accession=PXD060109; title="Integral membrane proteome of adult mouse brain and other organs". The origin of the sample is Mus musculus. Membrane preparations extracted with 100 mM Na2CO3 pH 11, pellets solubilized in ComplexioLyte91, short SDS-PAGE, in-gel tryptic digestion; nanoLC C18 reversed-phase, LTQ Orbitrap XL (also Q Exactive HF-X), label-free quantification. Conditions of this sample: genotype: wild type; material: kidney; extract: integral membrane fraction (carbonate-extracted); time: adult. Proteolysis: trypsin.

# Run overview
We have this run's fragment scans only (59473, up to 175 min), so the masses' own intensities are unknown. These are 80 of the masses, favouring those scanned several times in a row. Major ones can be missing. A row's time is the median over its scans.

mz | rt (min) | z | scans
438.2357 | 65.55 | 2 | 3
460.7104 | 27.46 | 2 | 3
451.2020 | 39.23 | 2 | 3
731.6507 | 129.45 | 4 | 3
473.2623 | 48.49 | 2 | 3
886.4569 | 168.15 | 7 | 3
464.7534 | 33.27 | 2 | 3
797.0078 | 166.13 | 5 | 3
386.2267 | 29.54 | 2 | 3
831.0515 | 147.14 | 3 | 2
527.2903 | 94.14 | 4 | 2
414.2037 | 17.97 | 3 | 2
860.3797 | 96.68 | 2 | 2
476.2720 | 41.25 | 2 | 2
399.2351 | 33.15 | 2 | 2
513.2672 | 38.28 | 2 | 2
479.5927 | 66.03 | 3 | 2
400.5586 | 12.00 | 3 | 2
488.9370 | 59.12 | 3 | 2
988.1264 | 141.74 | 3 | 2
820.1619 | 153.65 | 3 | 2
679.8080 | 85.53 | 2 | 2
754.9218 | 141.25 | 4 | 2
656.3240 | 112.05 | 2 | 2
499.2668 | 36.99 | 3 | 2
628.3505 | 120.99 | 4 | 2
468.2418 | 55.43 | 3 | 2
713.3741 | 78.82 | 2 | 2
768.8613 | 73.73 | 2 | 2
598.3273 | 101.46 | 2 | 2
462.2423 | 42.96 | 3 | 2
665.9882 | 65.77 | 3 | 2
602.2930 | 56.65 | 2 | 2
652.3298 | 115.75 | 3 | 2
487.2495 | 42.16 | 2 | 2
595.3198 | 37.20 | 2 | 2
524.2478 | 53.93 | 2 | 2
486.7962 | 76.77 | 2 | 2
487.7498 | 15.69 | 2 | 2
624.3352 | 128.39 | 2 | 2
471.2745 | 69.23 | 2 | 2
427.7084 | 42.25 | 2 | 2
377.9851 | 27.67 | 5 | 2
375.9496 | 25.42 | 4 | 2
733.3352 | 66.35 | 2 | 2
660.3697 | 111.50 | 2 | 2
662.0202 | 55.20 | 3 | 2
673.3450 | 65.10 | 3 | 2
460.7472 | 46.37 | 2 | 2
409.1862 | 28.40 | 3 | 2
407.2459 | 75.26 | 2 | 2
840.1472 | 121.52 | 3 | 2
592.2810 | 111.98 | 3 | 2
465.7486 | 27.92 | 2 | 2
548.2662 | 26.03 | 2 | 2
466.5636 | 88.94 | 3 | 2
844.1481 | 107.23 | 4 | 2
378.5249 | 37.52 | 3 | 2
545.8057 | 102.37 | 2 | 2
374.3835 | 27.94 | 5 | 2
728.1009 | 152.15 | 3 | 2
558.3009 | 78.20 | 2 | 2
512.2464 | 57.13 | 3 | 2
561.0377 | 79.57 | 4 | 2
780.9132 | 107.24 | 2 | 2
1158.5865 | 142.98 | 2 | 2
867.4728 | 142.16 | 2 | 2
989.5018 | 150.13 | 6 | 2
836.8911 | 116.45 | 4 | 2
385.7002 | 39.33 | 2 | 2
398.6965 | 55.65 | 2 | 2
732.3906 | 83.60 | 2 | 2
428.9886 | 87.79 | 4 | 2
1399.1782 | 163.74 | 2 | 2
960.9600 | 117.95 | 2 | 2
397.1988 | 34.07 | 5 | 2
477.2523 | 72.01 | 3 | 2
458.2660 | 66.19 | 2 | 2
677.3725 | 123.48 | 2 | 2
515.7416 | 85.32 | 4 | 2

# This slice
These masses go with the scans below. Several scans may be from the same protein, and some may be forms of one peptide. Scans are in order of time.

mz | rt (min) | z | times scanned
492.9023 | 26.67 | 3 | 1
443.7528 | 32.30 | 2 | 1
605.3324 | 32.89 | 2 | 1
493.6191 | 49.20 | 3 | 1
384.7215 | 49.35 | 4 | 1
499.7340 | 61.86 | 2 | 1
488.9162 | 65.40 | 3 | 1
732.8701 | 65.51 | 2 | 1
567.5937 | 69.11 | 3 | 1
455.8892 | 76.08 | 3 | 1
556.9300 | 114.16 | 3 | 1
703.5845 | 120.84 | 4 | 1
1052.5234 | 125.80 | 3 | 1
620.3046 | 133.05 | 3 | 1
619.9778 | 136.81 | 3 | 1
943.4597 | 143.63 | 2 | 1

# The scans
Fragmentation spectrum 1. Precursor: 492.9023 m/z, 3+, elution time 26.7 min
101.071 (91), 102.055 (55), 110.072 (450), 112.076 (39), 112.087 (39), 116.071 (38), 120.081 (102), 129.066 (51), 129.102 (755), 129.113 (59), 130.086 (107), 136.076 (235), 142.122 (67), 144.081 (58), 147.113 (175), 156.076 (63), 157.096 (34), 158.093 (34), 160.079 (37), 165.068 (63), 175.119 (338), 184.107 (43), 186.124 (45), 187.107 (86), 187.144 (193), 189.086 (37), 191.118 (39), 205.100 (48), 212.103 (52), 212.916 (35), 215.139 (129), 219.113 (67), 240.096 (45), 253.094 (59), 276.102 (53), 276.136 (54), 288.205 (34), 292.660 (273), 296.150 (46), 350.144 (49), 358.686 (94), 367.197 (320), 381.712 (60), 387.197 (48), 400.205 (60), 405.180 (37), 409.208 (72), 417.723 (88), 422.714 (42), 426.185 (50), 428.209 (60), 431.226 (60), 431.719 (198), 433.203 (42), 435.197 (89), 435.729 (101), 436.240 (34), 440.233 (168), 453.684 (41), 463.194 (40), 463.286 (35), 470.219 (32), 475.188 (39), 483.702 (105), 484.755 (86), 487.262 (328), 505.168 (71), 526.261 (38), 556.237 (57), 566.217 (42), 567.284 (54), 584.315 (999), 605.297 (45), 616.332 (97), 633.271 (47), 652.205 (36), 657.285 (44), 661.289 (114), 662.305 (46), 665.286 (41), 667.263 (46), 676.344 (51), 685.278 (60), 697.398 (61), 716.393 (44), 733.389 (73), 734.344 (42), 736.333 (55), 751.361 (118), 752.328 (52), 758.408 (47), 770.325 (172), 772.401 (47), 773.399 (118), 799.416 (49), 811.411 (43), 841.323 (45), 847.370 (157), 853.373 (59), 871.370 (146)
Peak annotations: y1 175.119, y4 487.262, y5 584.315, y5(2+) 292.660, y6 697.398, b2 276.102, b4 505.168, b5 652.205, y1-NH3 158.093, y5-NH3 567.284, b2-CH4SO 212.103, Q immonium 101.071, R-NH3 immonium 112.087, R immonium 129.113
Putative peptide: M[Oxidation]QNDM[Oxidation]KLPPSQR (confidence 0.99)
From: Mitochondrial dicarboxylate carrier (Slc25a10, Q9QZD8)

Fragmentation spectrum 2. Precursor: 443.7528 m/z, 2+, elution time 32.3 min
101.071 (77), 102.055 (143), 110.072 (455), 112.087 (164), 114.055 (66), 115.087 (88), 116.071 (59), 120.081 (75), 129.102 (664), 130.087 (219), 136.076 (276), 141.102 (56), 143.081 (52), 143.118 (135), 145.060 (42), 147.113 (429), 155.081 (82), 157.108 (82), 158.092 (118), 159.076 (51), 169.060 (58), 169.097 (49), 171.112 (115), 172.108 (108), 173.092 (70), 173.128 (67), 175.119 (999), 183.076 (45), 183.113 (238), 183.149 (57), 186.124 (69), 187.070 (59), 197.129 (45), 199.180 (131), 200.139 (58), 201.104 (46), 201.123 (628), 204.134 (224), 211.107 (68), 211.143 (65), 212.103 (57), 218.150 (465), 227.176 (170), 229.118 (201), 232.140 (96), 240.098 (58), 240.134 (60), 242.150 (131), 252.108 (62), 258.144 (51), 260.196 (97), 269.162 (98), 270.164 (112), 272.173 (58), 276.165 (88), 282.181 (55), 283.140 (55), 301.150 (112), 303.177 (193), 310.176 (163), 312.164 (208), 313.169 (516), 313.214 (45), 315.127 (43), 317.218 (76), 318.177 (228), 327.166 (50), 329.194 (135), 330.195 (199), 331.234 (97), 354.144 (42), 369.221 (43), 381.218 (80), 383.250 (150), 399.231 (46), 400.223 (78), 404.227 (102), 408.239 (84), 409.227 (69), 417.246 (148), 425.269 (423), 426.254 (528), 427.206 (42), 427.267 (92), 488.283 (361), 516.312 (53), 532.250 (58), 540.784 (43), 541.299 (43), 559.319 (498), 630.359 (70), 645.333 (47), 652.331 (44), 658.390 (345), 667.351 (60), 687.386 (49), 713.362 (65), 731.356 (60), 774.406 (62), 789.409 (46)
Peak annotations: y1 147.113, y2 204.134, y3 318.177, y4 417.246, y5 488.283, y6 559.319, y7 658.390, b2 229.118, y1-H2O 129.102, y1-NH3 130.087, y2-H2O 186.124, y3-NH3 301.150, y4-NH3 400.223, b2-H2O 211.107, b3-H2O 310.176, b4-H2O 381.218, a1 102.055, a2 201.123, internal-VAA 242.150
Putative peptide: EVVAAVNGK (confidence 0.99)
From: 2-Hydroxyacid oxidase 2 (Hao2, Q9NYQ2)

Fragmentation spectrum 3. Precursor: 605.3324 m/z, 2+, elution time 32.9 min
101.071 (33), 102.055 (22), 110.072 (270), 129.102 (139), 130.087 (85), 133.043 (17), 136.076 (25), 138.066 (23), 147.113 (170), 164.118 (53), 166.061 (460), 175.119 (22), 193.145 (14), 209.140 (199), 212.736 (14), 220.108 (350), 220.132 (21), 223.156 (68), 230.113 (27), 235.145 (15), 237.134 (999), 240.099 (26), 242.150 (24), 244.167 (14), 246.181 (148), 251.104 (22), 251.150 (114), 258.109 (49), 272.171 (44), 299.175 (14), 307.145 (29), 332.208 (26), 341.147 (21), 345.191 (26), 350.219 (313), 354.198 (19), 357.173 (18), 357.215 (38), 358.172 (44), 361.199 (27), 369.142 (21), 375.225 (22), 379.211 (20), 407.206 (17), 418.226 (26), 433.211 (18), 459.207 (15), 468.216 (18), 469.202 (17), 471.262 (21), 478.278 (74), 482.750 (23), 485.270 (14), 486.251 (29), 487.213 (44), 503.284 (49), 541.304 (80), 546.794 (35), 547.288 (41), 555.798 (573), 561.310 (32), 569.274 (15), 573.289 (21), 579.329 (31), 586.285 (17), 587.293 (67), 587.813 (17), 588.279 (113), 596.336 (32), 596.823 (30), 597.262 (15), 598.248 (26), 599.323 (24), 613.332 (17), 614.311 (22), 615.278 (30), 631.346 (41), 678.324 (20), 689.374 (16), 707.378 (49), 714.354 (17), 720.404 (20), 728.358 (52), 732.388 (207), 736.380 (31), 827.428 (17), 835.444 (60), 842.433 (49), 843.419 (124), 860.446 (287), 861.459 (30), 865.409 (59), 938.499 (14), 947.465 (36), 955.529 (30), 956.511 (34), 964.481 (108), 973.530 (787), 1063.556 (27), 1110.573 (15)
Peak annotations: y1 147.113, y2 246.181, y3 375.225, y4 503.284, y5 631.346, y6 732.388, y7 860.446, y8 973.530, y9 1110.573, y9(2+) 555.798, b2 237.134, b3 350.219, b4 478.278, b5 579.329, b6 707.378, b6(2+) 354.198, b7 835.444, b7(2+) 418.226, b8 964.481, b8(2+) 482.750, b9 1063.556, y1-H2O 129.102, y1-NH3 130.087, y3-H2O 357.215, y4-H2O 485.270, y4-NH3 486.251, y5-H2O 613.332, y5-NH3 614.311, y7-H2O 842.433, y7-NH3 843.419, y8-H2O 955.529, y8-NH3 956.511, y9-H2O(2+) 546.794, y9-NH3(2+) 547.288, b3-H2O 332.208, b5-H2O 561.310, b6-H2O 689.374, b6-H2O(2+) 345.191, b8-NH3 947.465, a2 209.140, precursor-H2O(2+) 596.336, precursor-NH3(2+) 596.823, internal-HL-CO 223.156, internal-QT 230.113, internal-QE-H2O 240.099, internal-LQ 242.150, internal-HL 251.150, internal-QE 258.109, internal-QTQ 358.172, internal-HLQ 379.211, internal-TQQE 487.213, Q immonium 101.071, E immonium 102.055, H immonium 110.072
Putative peptide: VHLQTQQEVK (confidence 0.99)
From: Mitochondrial dicarboxylate carrier (Slc25a10, Q9QZD8)

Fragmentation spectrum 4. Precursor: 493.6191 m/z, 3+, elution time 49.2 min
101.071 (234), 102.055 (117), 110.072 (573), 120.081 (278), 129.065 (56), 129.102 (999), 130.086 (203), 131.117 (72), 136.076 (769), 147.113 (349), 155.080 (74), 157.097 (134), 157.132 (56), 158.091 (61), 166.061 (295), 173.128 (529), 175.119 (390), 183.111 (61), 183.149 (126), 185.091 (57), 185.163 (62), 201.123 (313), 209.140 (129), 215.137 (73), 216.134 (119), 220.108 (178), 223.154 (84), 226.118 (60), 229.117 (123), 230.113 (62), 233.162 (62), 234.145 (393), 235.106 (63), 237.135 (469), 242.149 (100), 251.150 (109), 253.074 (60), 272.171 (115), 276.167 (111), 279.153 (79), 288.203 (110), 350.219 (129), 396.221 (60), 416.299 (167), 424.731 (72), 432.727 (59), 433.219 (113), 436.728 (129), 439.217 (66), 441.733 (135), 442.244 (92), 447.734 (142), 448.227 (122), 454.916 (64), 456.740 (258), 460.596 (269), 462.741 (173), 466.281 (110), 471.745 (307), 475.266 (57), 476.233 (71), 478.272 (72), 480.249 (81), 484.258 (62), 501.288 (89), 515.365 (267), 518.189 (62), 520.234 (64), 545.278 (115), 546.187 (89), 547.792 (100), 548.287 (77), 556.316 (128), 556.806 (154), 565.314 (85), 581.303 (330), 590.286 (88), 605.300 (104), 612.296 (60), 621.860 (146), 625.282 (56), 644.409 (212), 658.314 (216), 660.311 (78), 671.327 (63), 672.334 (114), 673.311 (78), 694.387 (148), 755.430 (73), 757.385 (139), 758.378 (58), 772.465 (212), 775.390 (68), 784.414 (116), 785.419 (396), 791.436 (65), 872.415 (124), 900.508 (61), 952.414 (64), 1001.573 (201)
Compared with scan 3, the neutral mass is about 269.19 Da heavier. The peaks in common include that scan's b2, b3 and b4. Moved by the same mass: scan 3's y1 to 416.299 (y3 here), y2 to 515.365 (y4 here), y3 to 644.409 (y5 here), y4 to 772.465 (y6 here), y6 to 1001.573 (y8 here).
Peak annotations: y1 175.119, y2 288.203, y3 416.299, y4 515.365, y5 644.409, y6 772.465, y8 1001.573, y8(2+) 501.288, y9(2+) 565.314, y10(2+) 621.860, y11(3+) 460.596, b2 237.135, b3 350.219, b4 478.272, y1-NH3 158.091, y6-NH3 755.430, y9-H2O(2+) 556.316, y9-NH3(2+) 556.806, a2 209.140, Q immonium 101.071, E immonium 102.055, H immonium 110.072
Putative peptide: VHLQTQQEVKLR (confidence 0.99)
From: Mitochondrial dicarboxylate carrier (Slc25a10, Q9QZD8)

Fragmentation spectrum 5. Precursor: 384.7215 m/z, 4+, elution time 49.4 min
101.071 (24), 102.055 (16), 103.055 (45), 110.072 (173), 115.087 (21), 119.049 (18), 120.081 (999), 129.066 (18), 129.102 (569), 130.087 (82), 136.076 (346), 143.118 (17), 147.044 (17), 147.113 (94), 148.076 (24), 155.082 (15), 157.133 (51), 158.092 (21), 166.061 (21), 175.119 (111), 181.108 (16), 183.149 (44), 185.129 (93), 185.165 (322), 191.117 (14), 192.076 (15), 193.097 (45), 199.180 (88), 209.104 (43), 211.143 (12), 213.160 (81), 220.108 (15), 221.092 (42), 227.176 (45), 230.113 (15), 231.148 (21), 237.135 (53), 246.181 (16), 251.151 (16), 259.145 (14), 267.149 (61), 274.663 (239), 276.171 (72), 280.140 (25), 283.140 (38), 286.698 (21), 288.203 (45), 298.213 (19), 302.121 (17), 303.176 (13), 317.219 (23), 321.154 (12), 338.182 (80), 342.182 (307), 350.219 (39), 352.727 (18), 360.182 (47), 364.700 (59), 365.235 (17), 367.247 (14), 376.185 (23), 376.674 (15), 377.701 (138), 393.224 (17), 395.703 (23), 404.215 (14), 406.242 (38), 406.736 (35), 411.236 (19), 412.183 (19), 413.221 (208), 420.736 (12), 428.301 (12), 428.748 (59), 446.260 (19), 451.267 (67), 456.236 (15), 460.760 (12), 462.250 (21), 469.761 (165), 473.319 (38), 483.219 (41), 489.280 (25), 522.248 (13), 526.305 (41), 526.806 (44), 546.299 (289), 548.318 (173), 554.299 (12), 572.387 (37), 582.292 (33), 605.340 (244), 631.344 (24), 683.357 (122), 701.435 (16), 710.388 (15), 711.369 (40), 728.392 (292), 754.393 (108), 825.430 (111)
Peak annotations: y1 175.119, y2 288.203, y3 473.319, y4 572.387, y4(2+) 286.698, y5 701.435, b2 237.135, b3 350.219, y1-NH3 158.092, y6-H2O(2+) 406.242, y6-NH3(2+) 406.736, y11-NH3(2+) 710.388, Q immonium 101.071, E immonium 102.055, H immonium 110.072
Putative peptide: VHLQTQQEVK[Carbamidomethyl]LR (confidence 0.40)
From: Mitochondrial dicarboxylate carrier (Slc25a10, Q9QZD8), if the peptide is right

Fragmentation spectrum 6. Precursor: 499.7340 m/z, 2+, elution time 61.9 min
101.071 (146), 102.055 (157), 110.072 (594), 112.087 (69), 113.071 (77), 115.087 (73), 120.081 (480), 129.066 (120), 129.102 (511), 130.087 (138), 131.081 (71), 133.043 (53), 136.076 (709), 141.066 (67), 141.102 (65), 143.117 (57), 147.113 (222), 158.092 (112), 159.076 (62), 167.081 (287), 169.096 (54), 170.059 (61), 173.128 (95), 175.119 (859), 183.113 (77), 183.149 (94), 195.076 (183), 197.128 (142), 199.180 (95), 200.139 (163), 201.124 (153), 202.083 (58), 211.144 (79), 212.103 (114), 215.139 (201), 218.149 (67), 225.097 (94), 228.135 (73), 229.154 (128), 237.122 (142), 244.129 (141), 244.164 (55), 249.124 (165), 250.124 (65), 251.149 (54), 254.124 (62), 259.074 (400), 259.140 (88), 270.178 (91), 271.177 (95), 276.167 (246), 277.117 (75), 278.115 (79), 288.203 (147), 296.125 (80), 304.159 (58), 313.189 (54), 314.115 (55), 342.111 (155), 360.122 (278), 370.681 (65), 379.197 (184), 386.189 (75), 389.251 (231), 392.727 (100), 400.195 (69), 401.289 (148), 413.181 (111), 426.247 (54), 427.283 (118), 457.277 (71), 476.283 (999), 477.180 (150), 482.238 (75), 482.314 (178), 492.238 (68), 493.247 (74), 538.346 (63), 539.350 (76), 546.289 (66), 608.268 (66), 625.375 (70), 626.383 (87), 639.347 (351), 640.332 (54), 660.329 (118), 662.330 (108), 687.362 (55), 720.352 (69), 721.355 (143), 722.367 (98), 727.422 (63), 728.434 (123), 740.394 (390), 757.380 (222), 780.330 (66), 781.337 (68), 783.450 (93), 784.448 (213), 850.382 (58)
Peak annotations: y1 175.119, y2 276.167, y3 389.251, y4 476.283, y5 639.347, y6 740.394, b2 259.074, b3 360.122, y1-NH3 158.092, y2-NH3 259.140, b2-CH4SO 195.076, b3-CH4SO 296.125, b3-H2O 342.111, Q immonium 101.071, R-NH3 immonium 112.087, Y immonium 136.076
Putative peptide: [Gln->pyro-Glu]-QM[Oxidation]TYSLTR (confidence 0.99)
From: Mitochondrial dicarboxylate carrier (Slc25a10, Q9QZD8)
Probably co-isolated: AGSRYEDSNNLGTSHLLR [z=4] - b2 129.066, y2 288.203, y3 401.289, y4 538.346, y5 625.375, y7 783.450

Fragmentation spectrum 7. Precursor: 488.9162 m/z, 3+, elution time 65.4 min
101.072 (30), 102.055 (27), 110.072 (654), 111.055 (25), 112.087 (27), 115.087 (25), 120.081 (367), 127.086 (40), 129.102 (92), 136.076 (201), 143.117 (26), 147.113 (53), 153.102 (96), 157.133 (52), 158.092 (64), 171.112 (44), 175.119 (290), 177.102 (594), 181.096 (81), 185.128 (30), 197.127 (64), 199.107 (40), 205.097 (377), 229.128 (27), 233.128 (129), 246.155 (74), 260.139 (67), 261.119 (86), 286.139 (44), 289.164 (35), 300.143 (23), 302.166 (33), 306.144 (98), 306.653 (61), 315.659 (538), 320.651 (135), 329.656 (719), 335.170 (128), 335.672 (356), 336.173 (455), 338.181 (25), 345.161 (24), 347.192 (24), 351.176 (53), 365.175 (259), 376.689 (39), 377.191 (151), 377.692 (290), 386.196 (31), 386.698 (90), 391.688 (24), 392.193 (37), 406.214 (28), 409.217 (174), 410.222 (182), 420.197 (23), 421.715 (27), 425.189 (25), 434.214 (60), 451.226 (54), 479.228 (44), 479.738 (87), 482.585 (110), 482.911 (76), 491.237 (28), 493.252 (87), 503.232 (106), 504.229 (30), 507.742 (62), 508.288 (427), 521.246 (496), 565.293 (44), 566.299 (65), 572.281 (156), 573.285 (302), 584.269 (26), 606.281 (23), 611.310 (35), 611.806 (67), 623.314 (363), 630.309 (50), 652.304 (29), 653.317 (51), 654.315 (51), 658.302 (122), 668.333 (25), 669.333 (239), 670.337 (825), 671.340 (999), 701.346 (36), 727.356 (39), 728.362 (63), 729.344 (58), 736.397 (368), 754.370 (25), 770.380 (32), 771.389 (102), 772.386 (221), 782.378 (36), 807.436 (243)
Peak annotations: y1 175.119, y2 338.181, y4 508.288, y5 623.314, y6 736.397, y7 807.436, b3 434.214, b4 521.246, b5 658.302, b5(2+) 329.656, b6 729.344, b6(2+) 365.175, b7(2+) 421.715, b8(2+) 479.228, b9(2+) 507.742, y1-NH3 158.092, b4-H2O 503.232, b5-H2O(2+) 320.651, a4 493.252, a5 630.309, a6 701.346, precursor-H2O(3+) 482.911, internal-LDG 286.139, internal-SHAL 409.217, H immonium 110.072, R-NH3 immonium 112.087, Y immonium 136.076
Putative peptide: RNYSHALDGLYR (confidence 0.99)
From: Mitochondrial dicarboxylate carrier (Slc25a10, Q9QZD8)

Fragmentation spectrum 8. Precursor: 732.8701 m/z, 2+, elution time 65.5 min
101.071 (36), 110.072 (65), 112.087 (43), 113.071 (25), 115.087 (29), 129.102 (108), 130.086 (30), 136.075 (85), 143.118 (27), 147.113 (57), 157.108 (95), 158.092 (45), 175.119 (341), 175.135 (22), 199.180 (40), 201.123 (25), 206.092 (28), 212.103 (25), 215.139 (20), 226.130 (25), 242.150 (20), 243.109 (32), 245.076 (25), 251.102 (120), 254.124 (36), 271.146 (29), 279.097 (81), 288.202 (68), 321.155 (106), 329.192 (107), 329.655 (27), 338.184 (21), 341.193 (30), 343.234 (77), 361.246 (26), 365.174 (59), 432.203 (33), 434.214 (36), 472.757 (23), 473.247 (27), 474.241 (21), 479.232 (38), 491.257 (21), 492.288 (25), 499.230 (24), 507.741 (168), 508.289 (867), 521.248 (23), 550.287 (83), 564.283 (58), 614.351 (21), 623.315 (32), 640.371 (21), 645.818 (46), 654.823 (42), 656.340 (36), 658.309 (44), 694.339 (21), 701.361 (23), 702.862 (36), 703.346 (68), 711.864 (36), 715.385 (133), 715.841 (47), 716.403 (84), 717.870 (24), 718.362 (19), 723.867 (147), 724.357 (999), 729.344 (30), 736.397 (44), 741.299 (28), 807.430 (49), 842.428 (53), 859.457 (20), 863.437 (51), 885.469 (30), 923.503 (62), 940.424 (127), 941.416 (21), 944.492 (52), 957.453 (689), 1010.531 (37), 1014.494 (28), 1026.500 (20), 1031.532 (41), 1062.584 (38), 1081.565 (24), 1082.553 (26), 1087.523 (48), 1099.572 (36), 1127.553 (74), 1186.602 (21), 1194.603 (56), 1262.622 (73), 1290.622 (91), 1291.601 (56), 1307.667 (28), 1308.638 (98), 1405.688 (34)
The same neutral mass as scan 7, in a different charge state and at about the same time. Shared peaks include scan 7's b8(2+), b9(2+), y1, y2, y4, y5, y6 and y7.
Peak annotations: y1 175.119, y2 338.184, y4 508.289, y5 623.315, y6 736.397, y7 807.430, y8 944.492, y8(2+) 472.757, y9 1031.532, y10 1194.603, y11 1308.638, y11(2+) 654.823, b2 271.146, b3 434.214, b4 521.248, b5 658.309, b6 729.344, b6(2+) 365.174, b7 842.428, b8 957.453, b8(2+) 479.232, b9 1014.494, b9(2+) 507.741, b10 1127.553, b10(2+) 564.283, b11 1290.622, b11(2+) 645.818, y1-H2O 157.108, y1-NH3 158.092, y2-NH3 321.155, y4-NH3 491.257, y11-NH3 1291.601, b2-NH3 254.124, b8-NH3 940.424, b9-NH3(2+) 499.230, a10 1099.572, a11 1262.622, precursor-H2O(2+) 723.867, precursor-NH3(2+) 724.357, internal-YS 251.102, H immonium 110.072, R-NH3 immonium 112.087, Y immonium 136.075
Putative peptide: RNYSHALDGLYR (confidence 0.99)
From: Mitochondrial dicarboxylate carrier (Slc25a10, Q9QZD8)

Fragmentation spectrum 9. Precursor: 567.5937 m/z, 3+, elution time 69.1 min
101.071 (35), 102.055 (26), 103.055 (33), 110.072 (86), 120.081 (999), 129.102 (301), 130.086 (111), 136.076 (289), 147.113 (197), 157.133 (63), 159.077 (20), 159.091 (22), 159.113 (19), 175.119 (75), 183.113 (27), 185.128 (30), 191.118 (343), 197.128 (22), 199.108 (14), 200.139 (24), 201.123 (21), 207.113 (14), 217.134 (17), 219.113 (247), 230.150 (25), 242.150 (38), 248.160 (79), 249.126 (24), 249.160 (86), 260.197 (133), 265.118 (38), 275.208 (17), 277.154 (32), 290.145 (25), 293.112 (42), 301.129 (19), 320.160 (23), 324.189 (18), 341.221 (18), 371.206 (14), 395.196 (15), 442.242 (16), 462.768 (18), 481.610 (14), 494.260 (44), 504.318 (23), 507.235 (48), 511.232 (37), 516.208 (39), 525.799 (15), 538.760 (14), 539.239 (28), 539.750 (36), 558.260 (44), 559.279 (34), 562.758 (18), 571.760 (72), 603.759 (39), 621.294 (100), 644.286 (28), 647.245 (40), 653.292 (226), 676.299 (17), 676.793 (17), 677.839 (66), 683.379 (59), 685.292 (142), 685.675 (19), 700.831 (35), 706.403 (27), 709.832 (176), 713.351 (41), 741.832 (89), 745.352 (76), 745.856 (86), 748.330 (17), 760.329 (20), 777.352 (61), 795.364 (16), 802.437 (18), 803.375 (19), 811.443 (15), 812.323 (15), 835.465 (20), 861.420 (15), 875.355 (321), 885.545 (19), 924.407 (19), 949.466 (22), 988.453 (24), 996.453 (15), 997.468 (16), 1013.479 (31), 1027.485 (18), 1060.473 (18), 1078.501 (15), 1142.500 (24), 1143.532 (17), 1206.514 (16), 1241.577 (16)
Peak annotations: y1 147.113, y2 248.160, y3 395.196, y4 558.260, y8(2+) 539.239, y9 1206.514, y9(2+) 603.759, y10(2+) 685.292, y11(2+) 741.832, y12(2+) 777.352, b2 219.113, y1-H2O 129.102, y1-NH3 130.086, y2-H2O 230.150, y4-CH4SO 494.260, y9-CH4SO(2+) 571.760, y10-CH4SO(2+) 653.292, y11-CH4SO(2+) 709.832, y12-CH4SO(2+) 745.352, a2 191.118, internal-AI-CO 157.133, internal-AI 185.128, internal-IY-CO 249.160, internal-YE-CO 265.118, internal-IY 277.154, internal-YE 293.112, E immonium 102.055, F immonium 120.081, Y immonium 136.076, y12-CH4SO(2+) M+1 745.856
Putative peptide: FAIYETM[Oxidation]RDYM[Oxidation]TK (confidence 0.99)
From: Mitochondrial dicarboxylate carrier (Slc25a10, Q9QZD8)

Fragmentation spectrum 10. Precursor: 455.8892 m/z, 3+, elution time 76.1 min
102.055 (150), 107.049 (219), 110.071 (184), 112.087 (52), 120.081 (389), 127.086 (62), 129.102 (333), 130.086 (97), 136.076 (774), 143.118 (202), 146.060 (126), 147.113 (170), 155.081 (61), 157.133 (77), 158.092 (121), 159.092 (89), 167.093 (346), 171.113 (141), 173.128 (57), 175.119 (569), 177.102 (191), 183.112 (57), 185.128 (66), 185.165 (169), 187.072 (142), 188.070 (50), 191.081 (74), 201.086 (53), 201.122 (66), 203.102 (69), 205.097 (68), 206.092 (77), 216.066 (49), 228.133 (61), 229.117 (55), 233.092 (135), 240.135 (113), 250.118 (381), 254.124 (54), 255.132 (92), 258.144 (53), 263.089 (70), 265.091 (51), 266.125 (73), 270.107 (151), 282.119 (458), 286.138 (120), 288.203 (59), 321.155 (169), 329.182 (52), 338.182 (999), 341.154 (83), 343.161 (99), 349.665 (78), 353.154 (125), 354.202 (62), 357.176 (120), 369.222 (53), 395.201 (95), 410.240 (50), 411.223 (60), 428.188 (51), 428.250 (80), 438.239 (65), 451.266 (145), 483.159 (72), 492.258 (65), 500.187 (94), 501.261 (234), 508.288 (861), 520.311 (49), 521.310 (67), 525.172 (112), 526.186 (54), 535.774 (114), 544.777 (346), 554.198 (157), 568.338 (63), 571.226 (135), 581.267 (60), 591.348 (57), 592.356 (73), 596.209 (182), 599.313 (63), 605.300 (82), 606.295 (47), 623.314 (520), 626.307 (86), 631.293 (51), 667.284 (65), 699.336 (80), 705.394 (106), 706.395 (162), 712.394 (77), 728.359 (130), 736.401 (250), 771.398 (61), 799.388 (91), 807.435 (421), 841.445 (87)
Relative to scan 8, this peptide measures about 99.08 Da lighter. The peaks in common include that scan's y1, y2, y4, y5, y6 and y7.
Peak annotations: y1 175.119, y2 338.182, y3 451.266, y4 508.288, y5 623.314, y6 736.401, y7 807.435, y8(2+) 501.261, y9(2+) 544.777, y10(2+) 626.307, y1-NH3 158.092, y2-NH3 321.155, y5-H2O 605.300, y8-H2O(2+) 492.258, y9-H2O(2+) 535.774, a2 250.118, internal-GL-CO 143.118, internal-AL-CO 157.133, internal-GL 171.113, internal-AL 185.128, internal-LD-CO 201.122, internal-LD 229.117, internal-SH[Carbamidomethyl]-CO 254.124, internal-H[Carbamidomethyl]A 266.125, internal-SH[Carbamidomethyl] 282.119, internal-LDG 286.138, internal-SH[Carbamidomethyl]A 353.154, internal-ALDG 357.176, H immonium 110.071, R-NH3 immonium 112.087, Y immonium 136.076
Putative peptide: NYSH[Carbamidomethyl]ALDGLYR (confidence 0.90)
From: Mitochondrial dicarboxylate carrier (Slc25a10, Q9QZD8)

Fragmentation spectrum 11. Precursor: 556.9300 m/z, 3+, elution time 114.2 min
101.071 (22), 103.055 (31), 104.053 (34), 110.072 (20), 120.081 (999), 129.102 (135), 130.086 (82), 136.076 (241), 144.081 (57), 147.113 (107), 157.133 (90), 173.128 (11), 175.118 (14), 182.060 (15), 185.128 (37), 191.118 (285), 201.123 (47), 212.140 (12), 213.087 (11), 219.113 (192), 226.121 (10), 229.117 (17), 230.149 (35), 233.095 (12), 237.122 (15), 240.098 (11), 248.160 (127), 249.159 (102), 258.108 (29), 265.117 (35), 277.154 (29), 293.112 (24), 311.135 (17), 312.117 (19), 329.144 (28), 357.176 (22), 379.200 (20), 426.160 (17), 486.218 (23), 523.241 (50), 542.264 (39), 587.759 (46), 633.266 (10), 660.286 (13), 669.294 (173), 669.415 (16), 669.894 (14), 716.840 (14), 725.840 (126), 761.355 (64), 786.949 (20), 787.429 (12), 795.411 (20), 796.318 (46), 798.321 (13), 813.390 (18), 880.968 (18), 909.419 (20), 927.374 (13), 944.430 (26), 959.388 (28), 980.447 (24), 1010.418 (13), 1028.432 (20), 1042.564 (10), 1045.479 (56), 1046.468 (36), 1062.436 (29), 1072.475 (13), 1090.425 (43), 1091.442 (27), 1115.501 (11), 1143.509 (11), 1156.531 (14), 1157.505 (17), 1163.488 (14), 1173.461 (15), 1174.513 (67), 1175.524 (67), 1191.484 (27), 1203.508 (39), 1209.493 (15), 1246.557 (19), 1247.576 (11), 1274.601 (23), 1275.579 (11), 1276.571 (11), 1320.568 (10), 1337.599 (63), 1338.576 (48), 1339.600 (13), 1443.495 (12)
Against scan 9, the neutral mass is about 31.99 Da lighter. The peaks in common include that scan's b2, y1 and y2. Shifted by that mass, divided by the ion's charge: scan 9's y8(2+) to 523.241, y9 to 1174.513, y9(2+) to 587.759, y10(2+) to 669.294, y11(2+) to 725.840.
Peak annotations: y1 147.113, y2 248.160, y3 379.200, y4 542.264, y5(2+) 329.144, y6 813.390, y7 944.430, y8 1045.479, y8(2+) 523.241, y9 1174.513, y9(2+) 587.759, y10 1337.599, y10(2+) 669.294, y11(2+) 725.840, y12(2+) 761.355, b2 219.113, y1-H2O 129.102, y1-NH3 130.086, y2-H2O 230.149, y9-NH3 1157.505, y10-NH3 1320.568, y10-H2O(2+) 660.286, y11-H2O(2+) 716.840, a2 191.118, internal-AI-CO 157.133, internal-AI 185.128, internal-TM 233.095, internal-IY-CO 249.159, internal-YE-CO 265.117, internal-IY 277.154, internal-YE 293.112, M immonium 104.053, F immonium 120.081, Y immonium 136.076, y9 M+1 1175.524
Putative peptide: FAIYETMRDYMTK (confidence 0.99)
From: Mitochondrial dicarboxylate carrier (Slc25a10, Q9QZD8)

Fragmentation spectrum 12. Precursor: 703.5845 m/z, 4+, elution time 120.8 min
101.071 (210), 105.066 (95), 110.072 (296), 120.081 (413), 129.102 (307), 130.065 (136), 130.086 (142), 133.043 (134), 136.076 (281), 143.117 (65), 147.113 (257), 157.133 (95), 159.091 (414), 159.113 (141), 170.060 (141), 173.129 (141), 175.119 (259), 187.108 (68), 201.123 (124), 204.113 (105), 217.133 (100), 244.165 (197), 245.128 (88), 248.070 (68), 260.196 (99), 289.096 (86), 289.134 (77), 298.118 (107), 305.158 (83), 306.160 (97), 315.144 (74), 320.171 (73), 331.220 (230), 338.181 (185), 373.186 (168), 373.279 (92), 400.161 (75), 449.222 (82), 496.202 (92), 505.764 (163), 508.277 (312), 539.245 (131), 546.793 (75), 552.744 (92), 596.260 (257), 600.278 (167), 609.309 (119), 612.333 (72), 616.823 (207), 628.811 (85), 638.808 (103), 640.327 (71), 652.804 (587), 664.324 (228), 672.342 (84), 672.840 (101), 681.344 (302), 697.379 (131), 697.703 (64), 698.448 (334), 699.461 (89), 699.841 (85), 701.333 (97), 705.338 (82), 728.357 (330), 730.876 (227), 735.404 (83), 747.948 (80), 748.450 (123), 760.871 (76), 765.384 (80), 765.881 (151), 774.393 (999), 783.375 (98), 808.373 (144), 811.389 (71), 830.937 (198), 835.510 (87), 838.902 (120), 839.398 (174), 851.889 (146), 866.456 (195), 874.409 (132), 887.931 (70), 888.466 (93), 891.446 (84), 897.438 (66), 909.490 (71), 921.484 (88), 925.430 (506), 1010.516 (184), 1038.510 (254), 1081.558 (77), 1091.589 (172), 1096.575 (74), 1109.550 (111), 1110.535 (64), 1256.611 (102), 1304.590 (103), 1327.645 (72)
Peak annotations: y1 147.113, y2 260.196, y3 373.279, y6 698.448, y7 835.510, y9 1096.575, y10 1256.611, y10(2+) 628.811, y11 1327.645, y12(2+) 699.841, y13(2+) 728.357, y14(2+) 808.373, y14(3+) 539.245, y15(2+) 851.889, b5 664.324, b6 811.389, b8 925.430, b9 1038.510, b10 1109.550, y1-H2O 129.102, y1-NH3 130.086, a8 897.438, a9 1010.516, a10 1081.558, internal-C[Carbamidomethyl]GA 289.096, H immonium 110.072, F immonium 120.081, C(cam) immonium 133.043, Y immonium 136.076, W immonium 159.091
Putative peptide: ASRWYFGGLASC[Carbamidomethyl]GAAC[Carbamidomethyl]C[Carbamidomethyl]THPLDLLK (confidence 0.99)
From: Mitochondrial dicarboxylate carrier (Slc25a10, Q9QZD8)

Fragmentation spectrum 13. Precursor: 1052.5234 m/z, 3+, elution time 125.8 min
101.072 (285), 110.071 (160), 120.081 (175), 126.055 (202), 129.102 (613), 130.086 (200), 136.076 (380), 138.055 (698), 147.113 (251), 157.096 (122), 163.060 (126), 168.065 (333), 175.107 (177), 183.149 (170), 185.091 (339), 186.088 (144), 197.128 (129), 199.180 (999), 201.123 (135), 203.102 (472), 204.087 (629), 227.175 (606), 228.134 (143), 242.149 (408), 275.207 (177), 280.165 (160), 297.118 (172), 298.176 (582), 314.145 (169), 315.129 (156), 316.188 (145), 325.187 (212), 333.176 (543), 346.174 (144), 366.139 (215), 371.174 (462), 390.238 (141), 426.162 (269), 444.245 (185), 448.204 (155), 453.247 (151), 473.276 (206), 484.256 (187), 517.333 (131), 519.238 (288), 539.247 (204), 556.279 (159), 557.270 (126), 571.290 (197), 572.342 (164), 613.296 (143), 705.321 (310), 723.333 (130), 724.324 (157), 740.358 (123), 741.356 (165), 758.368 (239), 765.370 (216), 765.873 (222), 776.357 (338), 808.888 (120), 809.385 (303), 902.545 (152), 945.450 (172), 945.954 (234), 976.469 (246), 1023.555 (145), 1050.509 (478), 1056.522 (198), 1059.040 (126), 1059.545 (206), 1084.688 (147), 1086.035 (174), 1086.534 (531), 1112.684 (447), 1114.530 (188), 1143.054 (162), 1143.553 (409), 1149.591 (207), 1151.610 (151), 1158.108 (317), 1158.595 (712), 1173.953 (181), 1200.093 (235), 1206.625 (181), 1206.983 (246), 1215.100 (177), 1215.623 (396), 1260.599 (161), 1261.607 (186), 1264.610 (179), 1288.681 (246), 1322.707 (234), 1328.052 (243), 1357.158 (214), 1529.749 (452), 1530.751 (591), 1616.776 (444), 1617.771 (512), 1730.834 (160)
Peak annotations: y1 147.113, y3 333.176, y4 448.204, y5 519.238, y6 705.321, y7 776.357, y9 976.469, y10(2+) 557.270, y11 1260.599, y14 1529.749, y14(2+) 765.370, y15 1616.776, y15(2+) 808.888, y17(2+) 945.450, y19(2+) 1050.509, y20(2+) 1086.035, y21(2+) 1143.054, b2 203.102, b3 316.188, b4 444.245, b7 758.368, b10 1056.522, y1-H2O 129.102, y1-NH3 130.086, b2-H2O 185.091, b3-H2O 298.176, b7-H2O 740.358, a2 175.107, internal-GQE-H2O 297.118, internal-QGQ 314.145, internal-GQE 315.129, internal-PIC[Carbamidomethyl] 371.174, internal-PIC[Carbamidomethyl]I 484.256, internal-PIC[Carbamidomethyl]IS 571.290, Q immonium 101.072, H immonium 110.071, F immonium 120.081, y14(2+) M+1 765.873, y17(2+) M+1 945.954, y21(2+) M+1 1143.553, y11 M+1 1261.607, y14 M+1 1530.751, y15 M+1 1617.771
Putative peptide: TTIQGQEINAPIC[Carbamidomethyl]ISPTAFHSIAWADGEK (confidence 0.99)
From: 2-Hydroxyacid oxidase 2 (Hao2, Q9NYQ2)
Probably co-isolated: LIYTVVGRPIPVQQTLNPTSEQIEELHQTYLEELKK [z=4] - b2 227.175, y2 275.207, b3 390.238, y4 517.333, b8 902.545, b10 1112.684, y10 1288.681

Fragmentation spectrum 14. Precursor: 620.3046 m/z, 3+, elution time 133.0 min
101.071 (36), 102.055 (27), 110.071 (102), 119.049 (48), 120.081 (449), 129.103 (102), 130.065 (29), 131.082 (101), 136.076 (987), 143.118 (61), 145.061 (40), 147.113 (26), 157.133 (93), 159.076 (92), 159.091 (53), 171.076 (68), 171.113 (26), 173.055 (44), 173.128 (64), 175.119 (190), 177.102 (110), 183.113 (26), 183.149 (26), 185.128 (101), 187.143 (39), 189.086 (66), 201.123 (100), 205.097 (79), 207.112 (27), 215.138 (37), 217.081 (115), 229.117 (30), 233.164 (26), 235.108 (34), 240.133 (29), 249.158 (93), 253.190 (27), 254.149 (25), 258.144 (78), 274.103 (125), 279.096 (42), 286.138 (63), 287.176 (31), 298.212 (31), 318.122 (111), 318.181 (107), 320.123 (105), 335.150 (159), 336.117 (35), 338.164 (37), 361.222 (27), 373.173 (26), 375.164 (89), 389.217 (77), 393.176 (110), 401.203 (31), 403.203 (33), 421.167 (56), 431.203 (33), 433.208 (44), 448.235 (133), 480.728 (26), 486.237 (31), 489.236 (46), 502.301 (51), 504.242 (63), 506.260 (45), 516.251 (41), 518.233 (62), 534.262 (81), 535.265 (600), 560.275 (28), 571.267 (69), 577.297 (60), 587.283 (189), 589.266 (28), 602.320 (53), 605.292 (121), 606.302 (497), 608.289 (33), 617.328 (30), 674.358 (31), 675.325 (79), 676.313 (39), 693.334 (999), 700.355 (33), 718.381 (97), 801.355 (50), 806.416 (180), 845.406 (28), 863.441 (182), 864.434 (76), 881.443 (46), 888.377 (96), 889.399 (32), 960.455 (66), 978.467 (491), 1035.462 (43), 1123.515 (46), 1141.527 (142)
Peak annotations: y1 175.119, y2 335.150, y3 448.235, y4 535.265, y5 606.302, y6 693.334, y7 806.416, y8 863.441, y9 978.467, y10 1141.527, y10(2+) 571.267, b2 217.081, b3 274.103, b4 421.167, b5 534.262, b6 605.292, b7 718.381, b8 881.443, y2-NH3 318.122, y3-NH3 431.203, y4-NH3 518.233, y6-H2O 675.325, y6-NH3 676.313, y6-H2O(2+) 338.164, y9-H2O 960.455, y9-H2O(2+) 480.728, y10-H2O 1123.515, b5-H2O 516.251, b6-H2O 587.283, a2 189.086, a4 393.176, a5 506.260, a6 577.297, internal-SA-CO 131.082, internal-GL-CO 143.118, internal-DG-CO 145.061, internal-LA-CO 157.133, internal-SA 159.076, internal-GL 171.113, internal-DG 173.055, internal-LS-CO 173.128, internal-GF-CO 177.102, internal-LS-H2O 183.113, internal-LA 185.128, internal-LS 201.123, internal-GF 205.097, internal-GLS-H2O 240.133, internal-GLS 258.144, internal-YN[Deamidated] 279.096, internal-N[Deamidated]GL 286.138, internal-LAL 298.212, internal-GFL 318.181, internal-DGF 320.123, internal-YN[Deamidated]G 336.117, internal-N[Deamidated]GLS 373.173, internal-GFLA 389.217, internal-DGFL 433.208, F immonium 120.081, Y immonium 136.076
Putative peptide: TDGFLALYN[Deamidated]GLSASLC[Carbamidomethyl]R (confidence 0.90)
From: Mitochondrial dicarboxylate carrier (Slc25a10, Q9QZD8)

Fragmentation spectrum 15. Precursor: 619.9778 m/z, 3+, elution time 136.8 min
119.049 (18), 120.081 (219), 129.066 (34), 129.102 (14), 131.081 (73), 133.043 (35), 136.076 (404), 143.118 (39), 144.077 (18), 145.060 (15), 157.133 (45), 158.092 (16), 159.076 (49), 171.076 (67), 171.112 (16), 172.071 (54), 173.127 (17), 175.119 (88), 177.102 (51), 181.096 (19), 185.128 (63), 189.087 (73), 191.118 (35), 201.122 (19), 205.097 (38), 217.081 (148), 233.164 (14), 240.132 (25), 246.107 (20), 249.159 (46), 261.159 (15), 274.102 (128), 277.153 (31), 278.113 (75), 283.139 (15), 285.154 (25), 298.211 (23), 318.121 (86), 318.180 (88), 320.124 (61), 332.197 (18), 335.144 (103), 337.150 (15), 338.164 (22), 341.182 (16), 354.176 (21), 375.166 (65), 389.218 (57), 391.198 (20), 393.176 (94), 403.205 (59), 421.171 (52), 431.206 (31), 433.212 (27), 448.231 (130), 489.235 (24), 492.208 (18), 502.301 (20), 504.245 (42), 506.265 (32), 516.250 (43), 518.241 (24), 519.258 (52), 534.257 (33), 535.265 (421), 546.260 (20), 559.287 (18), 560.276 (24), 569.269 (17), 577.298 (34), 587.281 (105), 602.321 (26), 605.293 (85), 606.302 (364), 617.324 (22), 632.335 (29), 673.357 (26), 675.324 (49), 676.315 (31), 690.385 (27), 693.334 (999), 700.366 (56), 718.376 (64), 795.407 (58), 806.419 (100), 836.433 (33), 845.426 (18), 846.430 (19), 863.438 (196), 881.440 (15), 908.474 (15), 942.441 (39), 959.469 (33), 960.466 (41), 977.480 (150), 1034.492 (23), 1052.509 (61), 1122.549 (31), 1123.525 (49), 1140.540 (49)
Compared with scan 14, this peptide measures about 0.98 Da lighter. The peaks in common include scan 14's b8, y1, y3, y4, y5, y6, y7 and y8. Shifted by that mass: scan 14's y9 to 977.480, y10 to 1140.540.
Peak annotations: y1 175.119, y3 448.231, y4 535.265, y5 606.302, y6 693.334, y7 806.419, y8 863.438, y9 977.480, y10 1140.540, b2 217.081, b3 274.102, b4 421.171, b5 534.257, b6 605.293, b7 718.376, b8 881.440, b10 1052.509, y1-NH3 158.092, y2-NH3 318.121, y3-NH3 431.206, y4-NH3 518.241, y6-H2O 675.324, y6-H2O(2+) 338.164, y8-H2O 845.426, y9-H2O 959.469, y10-NH3 1123.525, b5-H2O 516.250, b6-H2O 587.281, b7-H2O 700.366, b10-H2O 1034.492, a2 189.087, a3 246.107, a4 393.176, a6 577.298, a7 690.385, internal-SA-CO 131.081, internal-GL-CO 143.118, internal-NG-CO 144.077, internal-LA-CO 157.133, internal-SA 159.076, internal-GL 171.112, internal-NG 172.071, internal-LS-CO 173.127, internal-GF-CO 177.102, internal-LA 185.128, internal-LS 201.122, internal-GF 205.097, internal-FL-CO 233.164, internal-LY-CO 249.159, internal-FL 261.159, internal-LY 277.153, internal-YN 278.113, internal-NGL 285.154, internal-LAL 298.211, internal-GFL 318.180, internal-DGF 320.124, internal-FLA 332.197, internal-GFLA 389.218, internal-LYN 391.198, F immonium 120.081, C(cam) immonium 133.043, Y immonium 136.076, y8-H2O M+1 846.430
Putative peptide: TDGFLALYNGLSASLC[Carbamidomethyl]R (confidence 0.99)
From: Mitochondrial dicarboxylate carrier (Slc25a10, Q9QZD8)

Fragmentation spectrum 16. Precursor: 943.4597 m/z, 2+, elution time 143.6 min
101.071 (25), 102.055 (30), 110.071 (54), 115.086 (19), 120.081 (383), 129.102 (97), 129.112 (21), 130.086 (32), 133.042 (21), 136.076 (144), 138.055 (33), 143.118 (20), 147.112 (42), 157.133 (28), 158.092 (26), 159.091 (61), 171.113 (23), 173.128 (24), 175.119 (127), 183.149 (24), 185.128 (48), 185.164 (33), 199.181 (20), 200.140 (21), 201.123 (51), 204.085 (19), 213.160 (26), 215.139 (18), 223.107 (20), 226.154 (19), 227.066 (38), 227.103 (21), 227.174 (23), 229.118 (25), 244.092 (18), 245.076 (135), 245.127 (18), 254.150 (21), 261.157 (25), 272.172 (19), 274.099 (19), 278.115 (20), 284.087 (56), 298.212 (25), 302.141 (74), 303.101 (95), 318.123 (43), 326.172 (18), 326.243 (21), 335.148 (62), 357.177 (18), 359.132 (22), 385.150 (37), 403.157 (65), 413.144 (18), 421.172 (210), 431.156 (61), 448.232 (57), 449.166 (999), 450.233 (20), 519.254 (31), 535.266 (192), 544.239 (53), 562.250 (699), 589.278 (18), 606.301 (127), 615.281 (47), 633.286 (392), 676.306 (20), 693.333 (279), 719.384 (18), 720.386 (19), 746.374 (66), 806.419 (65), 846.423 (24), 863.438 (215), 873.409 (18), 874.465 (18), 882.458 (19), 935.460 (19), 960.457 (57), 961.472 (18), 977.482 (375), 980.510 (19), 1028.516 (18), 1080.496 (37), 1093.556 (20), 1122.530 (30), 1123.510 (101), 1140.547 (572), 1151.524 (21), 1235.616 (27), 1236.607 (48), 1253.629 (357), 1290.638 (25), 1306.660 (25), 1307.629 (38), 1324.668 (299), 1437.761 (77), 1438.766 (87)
Against scan 15, the neutral mass is about 27.99 Da heavier. Recurring here: that scan's y3, y4, y5, y6, y7, y8, y9 and y10. Moved by the same mass: that scan's b2 to 245.076, b4 to 449.166, b5 to 562.250, b6 to 633.286, b7 to 746.374.
Peak annotations: y1 175.119, y2 335.148, y3 448.232, y4 535.266, y5 606.301, y6 693.333, y7 806.419, y8 863.438, y9 977.482, y10 1140.547, y11 1253.629, y12 1324.668, y13 1437.761, y13(2+) 719.384, b2 245.076, b4 449.166, b5 562.250, b6 633.286, b7 746.374, b10 1080.496, y1-NH3 158.092, y2-NH3 318.123, y5-NH3 589.278, y6-NH3 676.306, y9-NH3 960.457, y10-H2O 1122.530, y10-NH3 1123.510, y11-H2O 1235.616, y11-NH3 1236.607, y12-H2O 1306.660, y12-NH3 1307.629, b2-H2O 227.066, b3-H2O 284.087, b4-H2O 431.156, b5-H2O 544.239, b6-H2O 615.281, a1 102.055, a4 421.172, internal-GL-CO 143.118, internal-LA-CO 157.133, internal-GL 171.113, internal-LS-CO 173.128, internal-LA 185.128, internal-LS 201.123, internal-YN 278.115, internal-LAL 298.212, F immonium 120.081, R immonium 129.112, C(cam) immonium 133.042, Y immonium 136.076, y13 M+1 1438.766
Putative peptide: [Formyl]-TDGFLALYNGLSASLC[Carbamidomethyl]R (confidence 0.80)
From: Mitochondrial dicarboxylate carrier (Slc25a10, Q9QZD8), if the peptide is right

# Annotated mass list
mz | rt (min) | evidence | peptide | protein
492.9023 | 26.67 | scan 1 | M[Oxidation]QNDM[Oxidation]KLPPSQR | Slc25a10
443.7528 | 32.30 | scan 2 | EVVAAVNGK | Hao2
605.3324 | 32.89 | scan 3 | VHLQTQQEVK | Slc25a10
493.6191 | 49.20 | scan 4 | VHLQTQQEVKLR | Slc25a10
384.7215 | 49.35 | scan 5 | VHLQTQQEVK[Carbamidomethyl]LR (only a guess) | Slc25a10, if the peptide is right
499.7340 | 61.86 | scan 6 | [Gln->pyro-Glu]-QM[Oxidation]TYSLTR | Slc25a10
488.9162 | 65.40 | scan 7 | RNYSHALDGLYR | Slc25a10
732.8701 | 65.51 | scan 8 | RNYSHALDGLYR | Slc25a10
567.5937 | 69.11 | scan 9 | FAIYETM[Oxidation]RDYM[Oxidation]TK | Slc25a10
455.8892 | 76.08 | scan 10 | NYSH[Carbamidomethyl]ALDGLYR | Slc25a10
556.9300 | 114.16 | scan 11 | FAIYETMRDYMTK | Slc25a10
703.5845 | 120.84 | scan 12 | ASRWYFGGLASC[Carbamidomethyl]GAAC[Carbamidomethyl]C[Carbamidomethyl]THPLDLLK | Slc25a10
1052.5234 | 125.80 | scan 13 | TTIQGQEINAPIC[Carbamidomethyl]ISPTAFHSIAWADGEK | Hao2
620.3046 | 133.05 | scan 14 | TDGFLALYN[Deamidated]GLSASLC[Carbamidomethyl]R | Slc25a10
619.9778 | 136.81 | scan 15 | TDGFLALYNGLSASLC[Carbamidomethyl]R | Slc25a10
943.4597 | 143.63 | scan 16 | [Formyl]-TDGFLALYNGLSASLC[Carbamidomethyl]R (uncertain) | Slc25a10, if the peptide is right

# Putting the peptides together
- Scans 1, 3, 4, 6, 7, 8, 9, 10, 11, 12, 14 and 15: 9 peptides of Mitochondrial dicarboxylate carrier (Slc25a10, Q9QZD8). These scans cover residues 6-42, 53-90 and 126-149 of its 287 residues. Scans 5 and 16 may belong here too.
- Scans 2 and 13: 2 peptides of 2-Hydroxyacid oxidase 2 (Hao2, Q9NYQ2). These scans cover residues 62-90 and 265-273 of its 353 residues.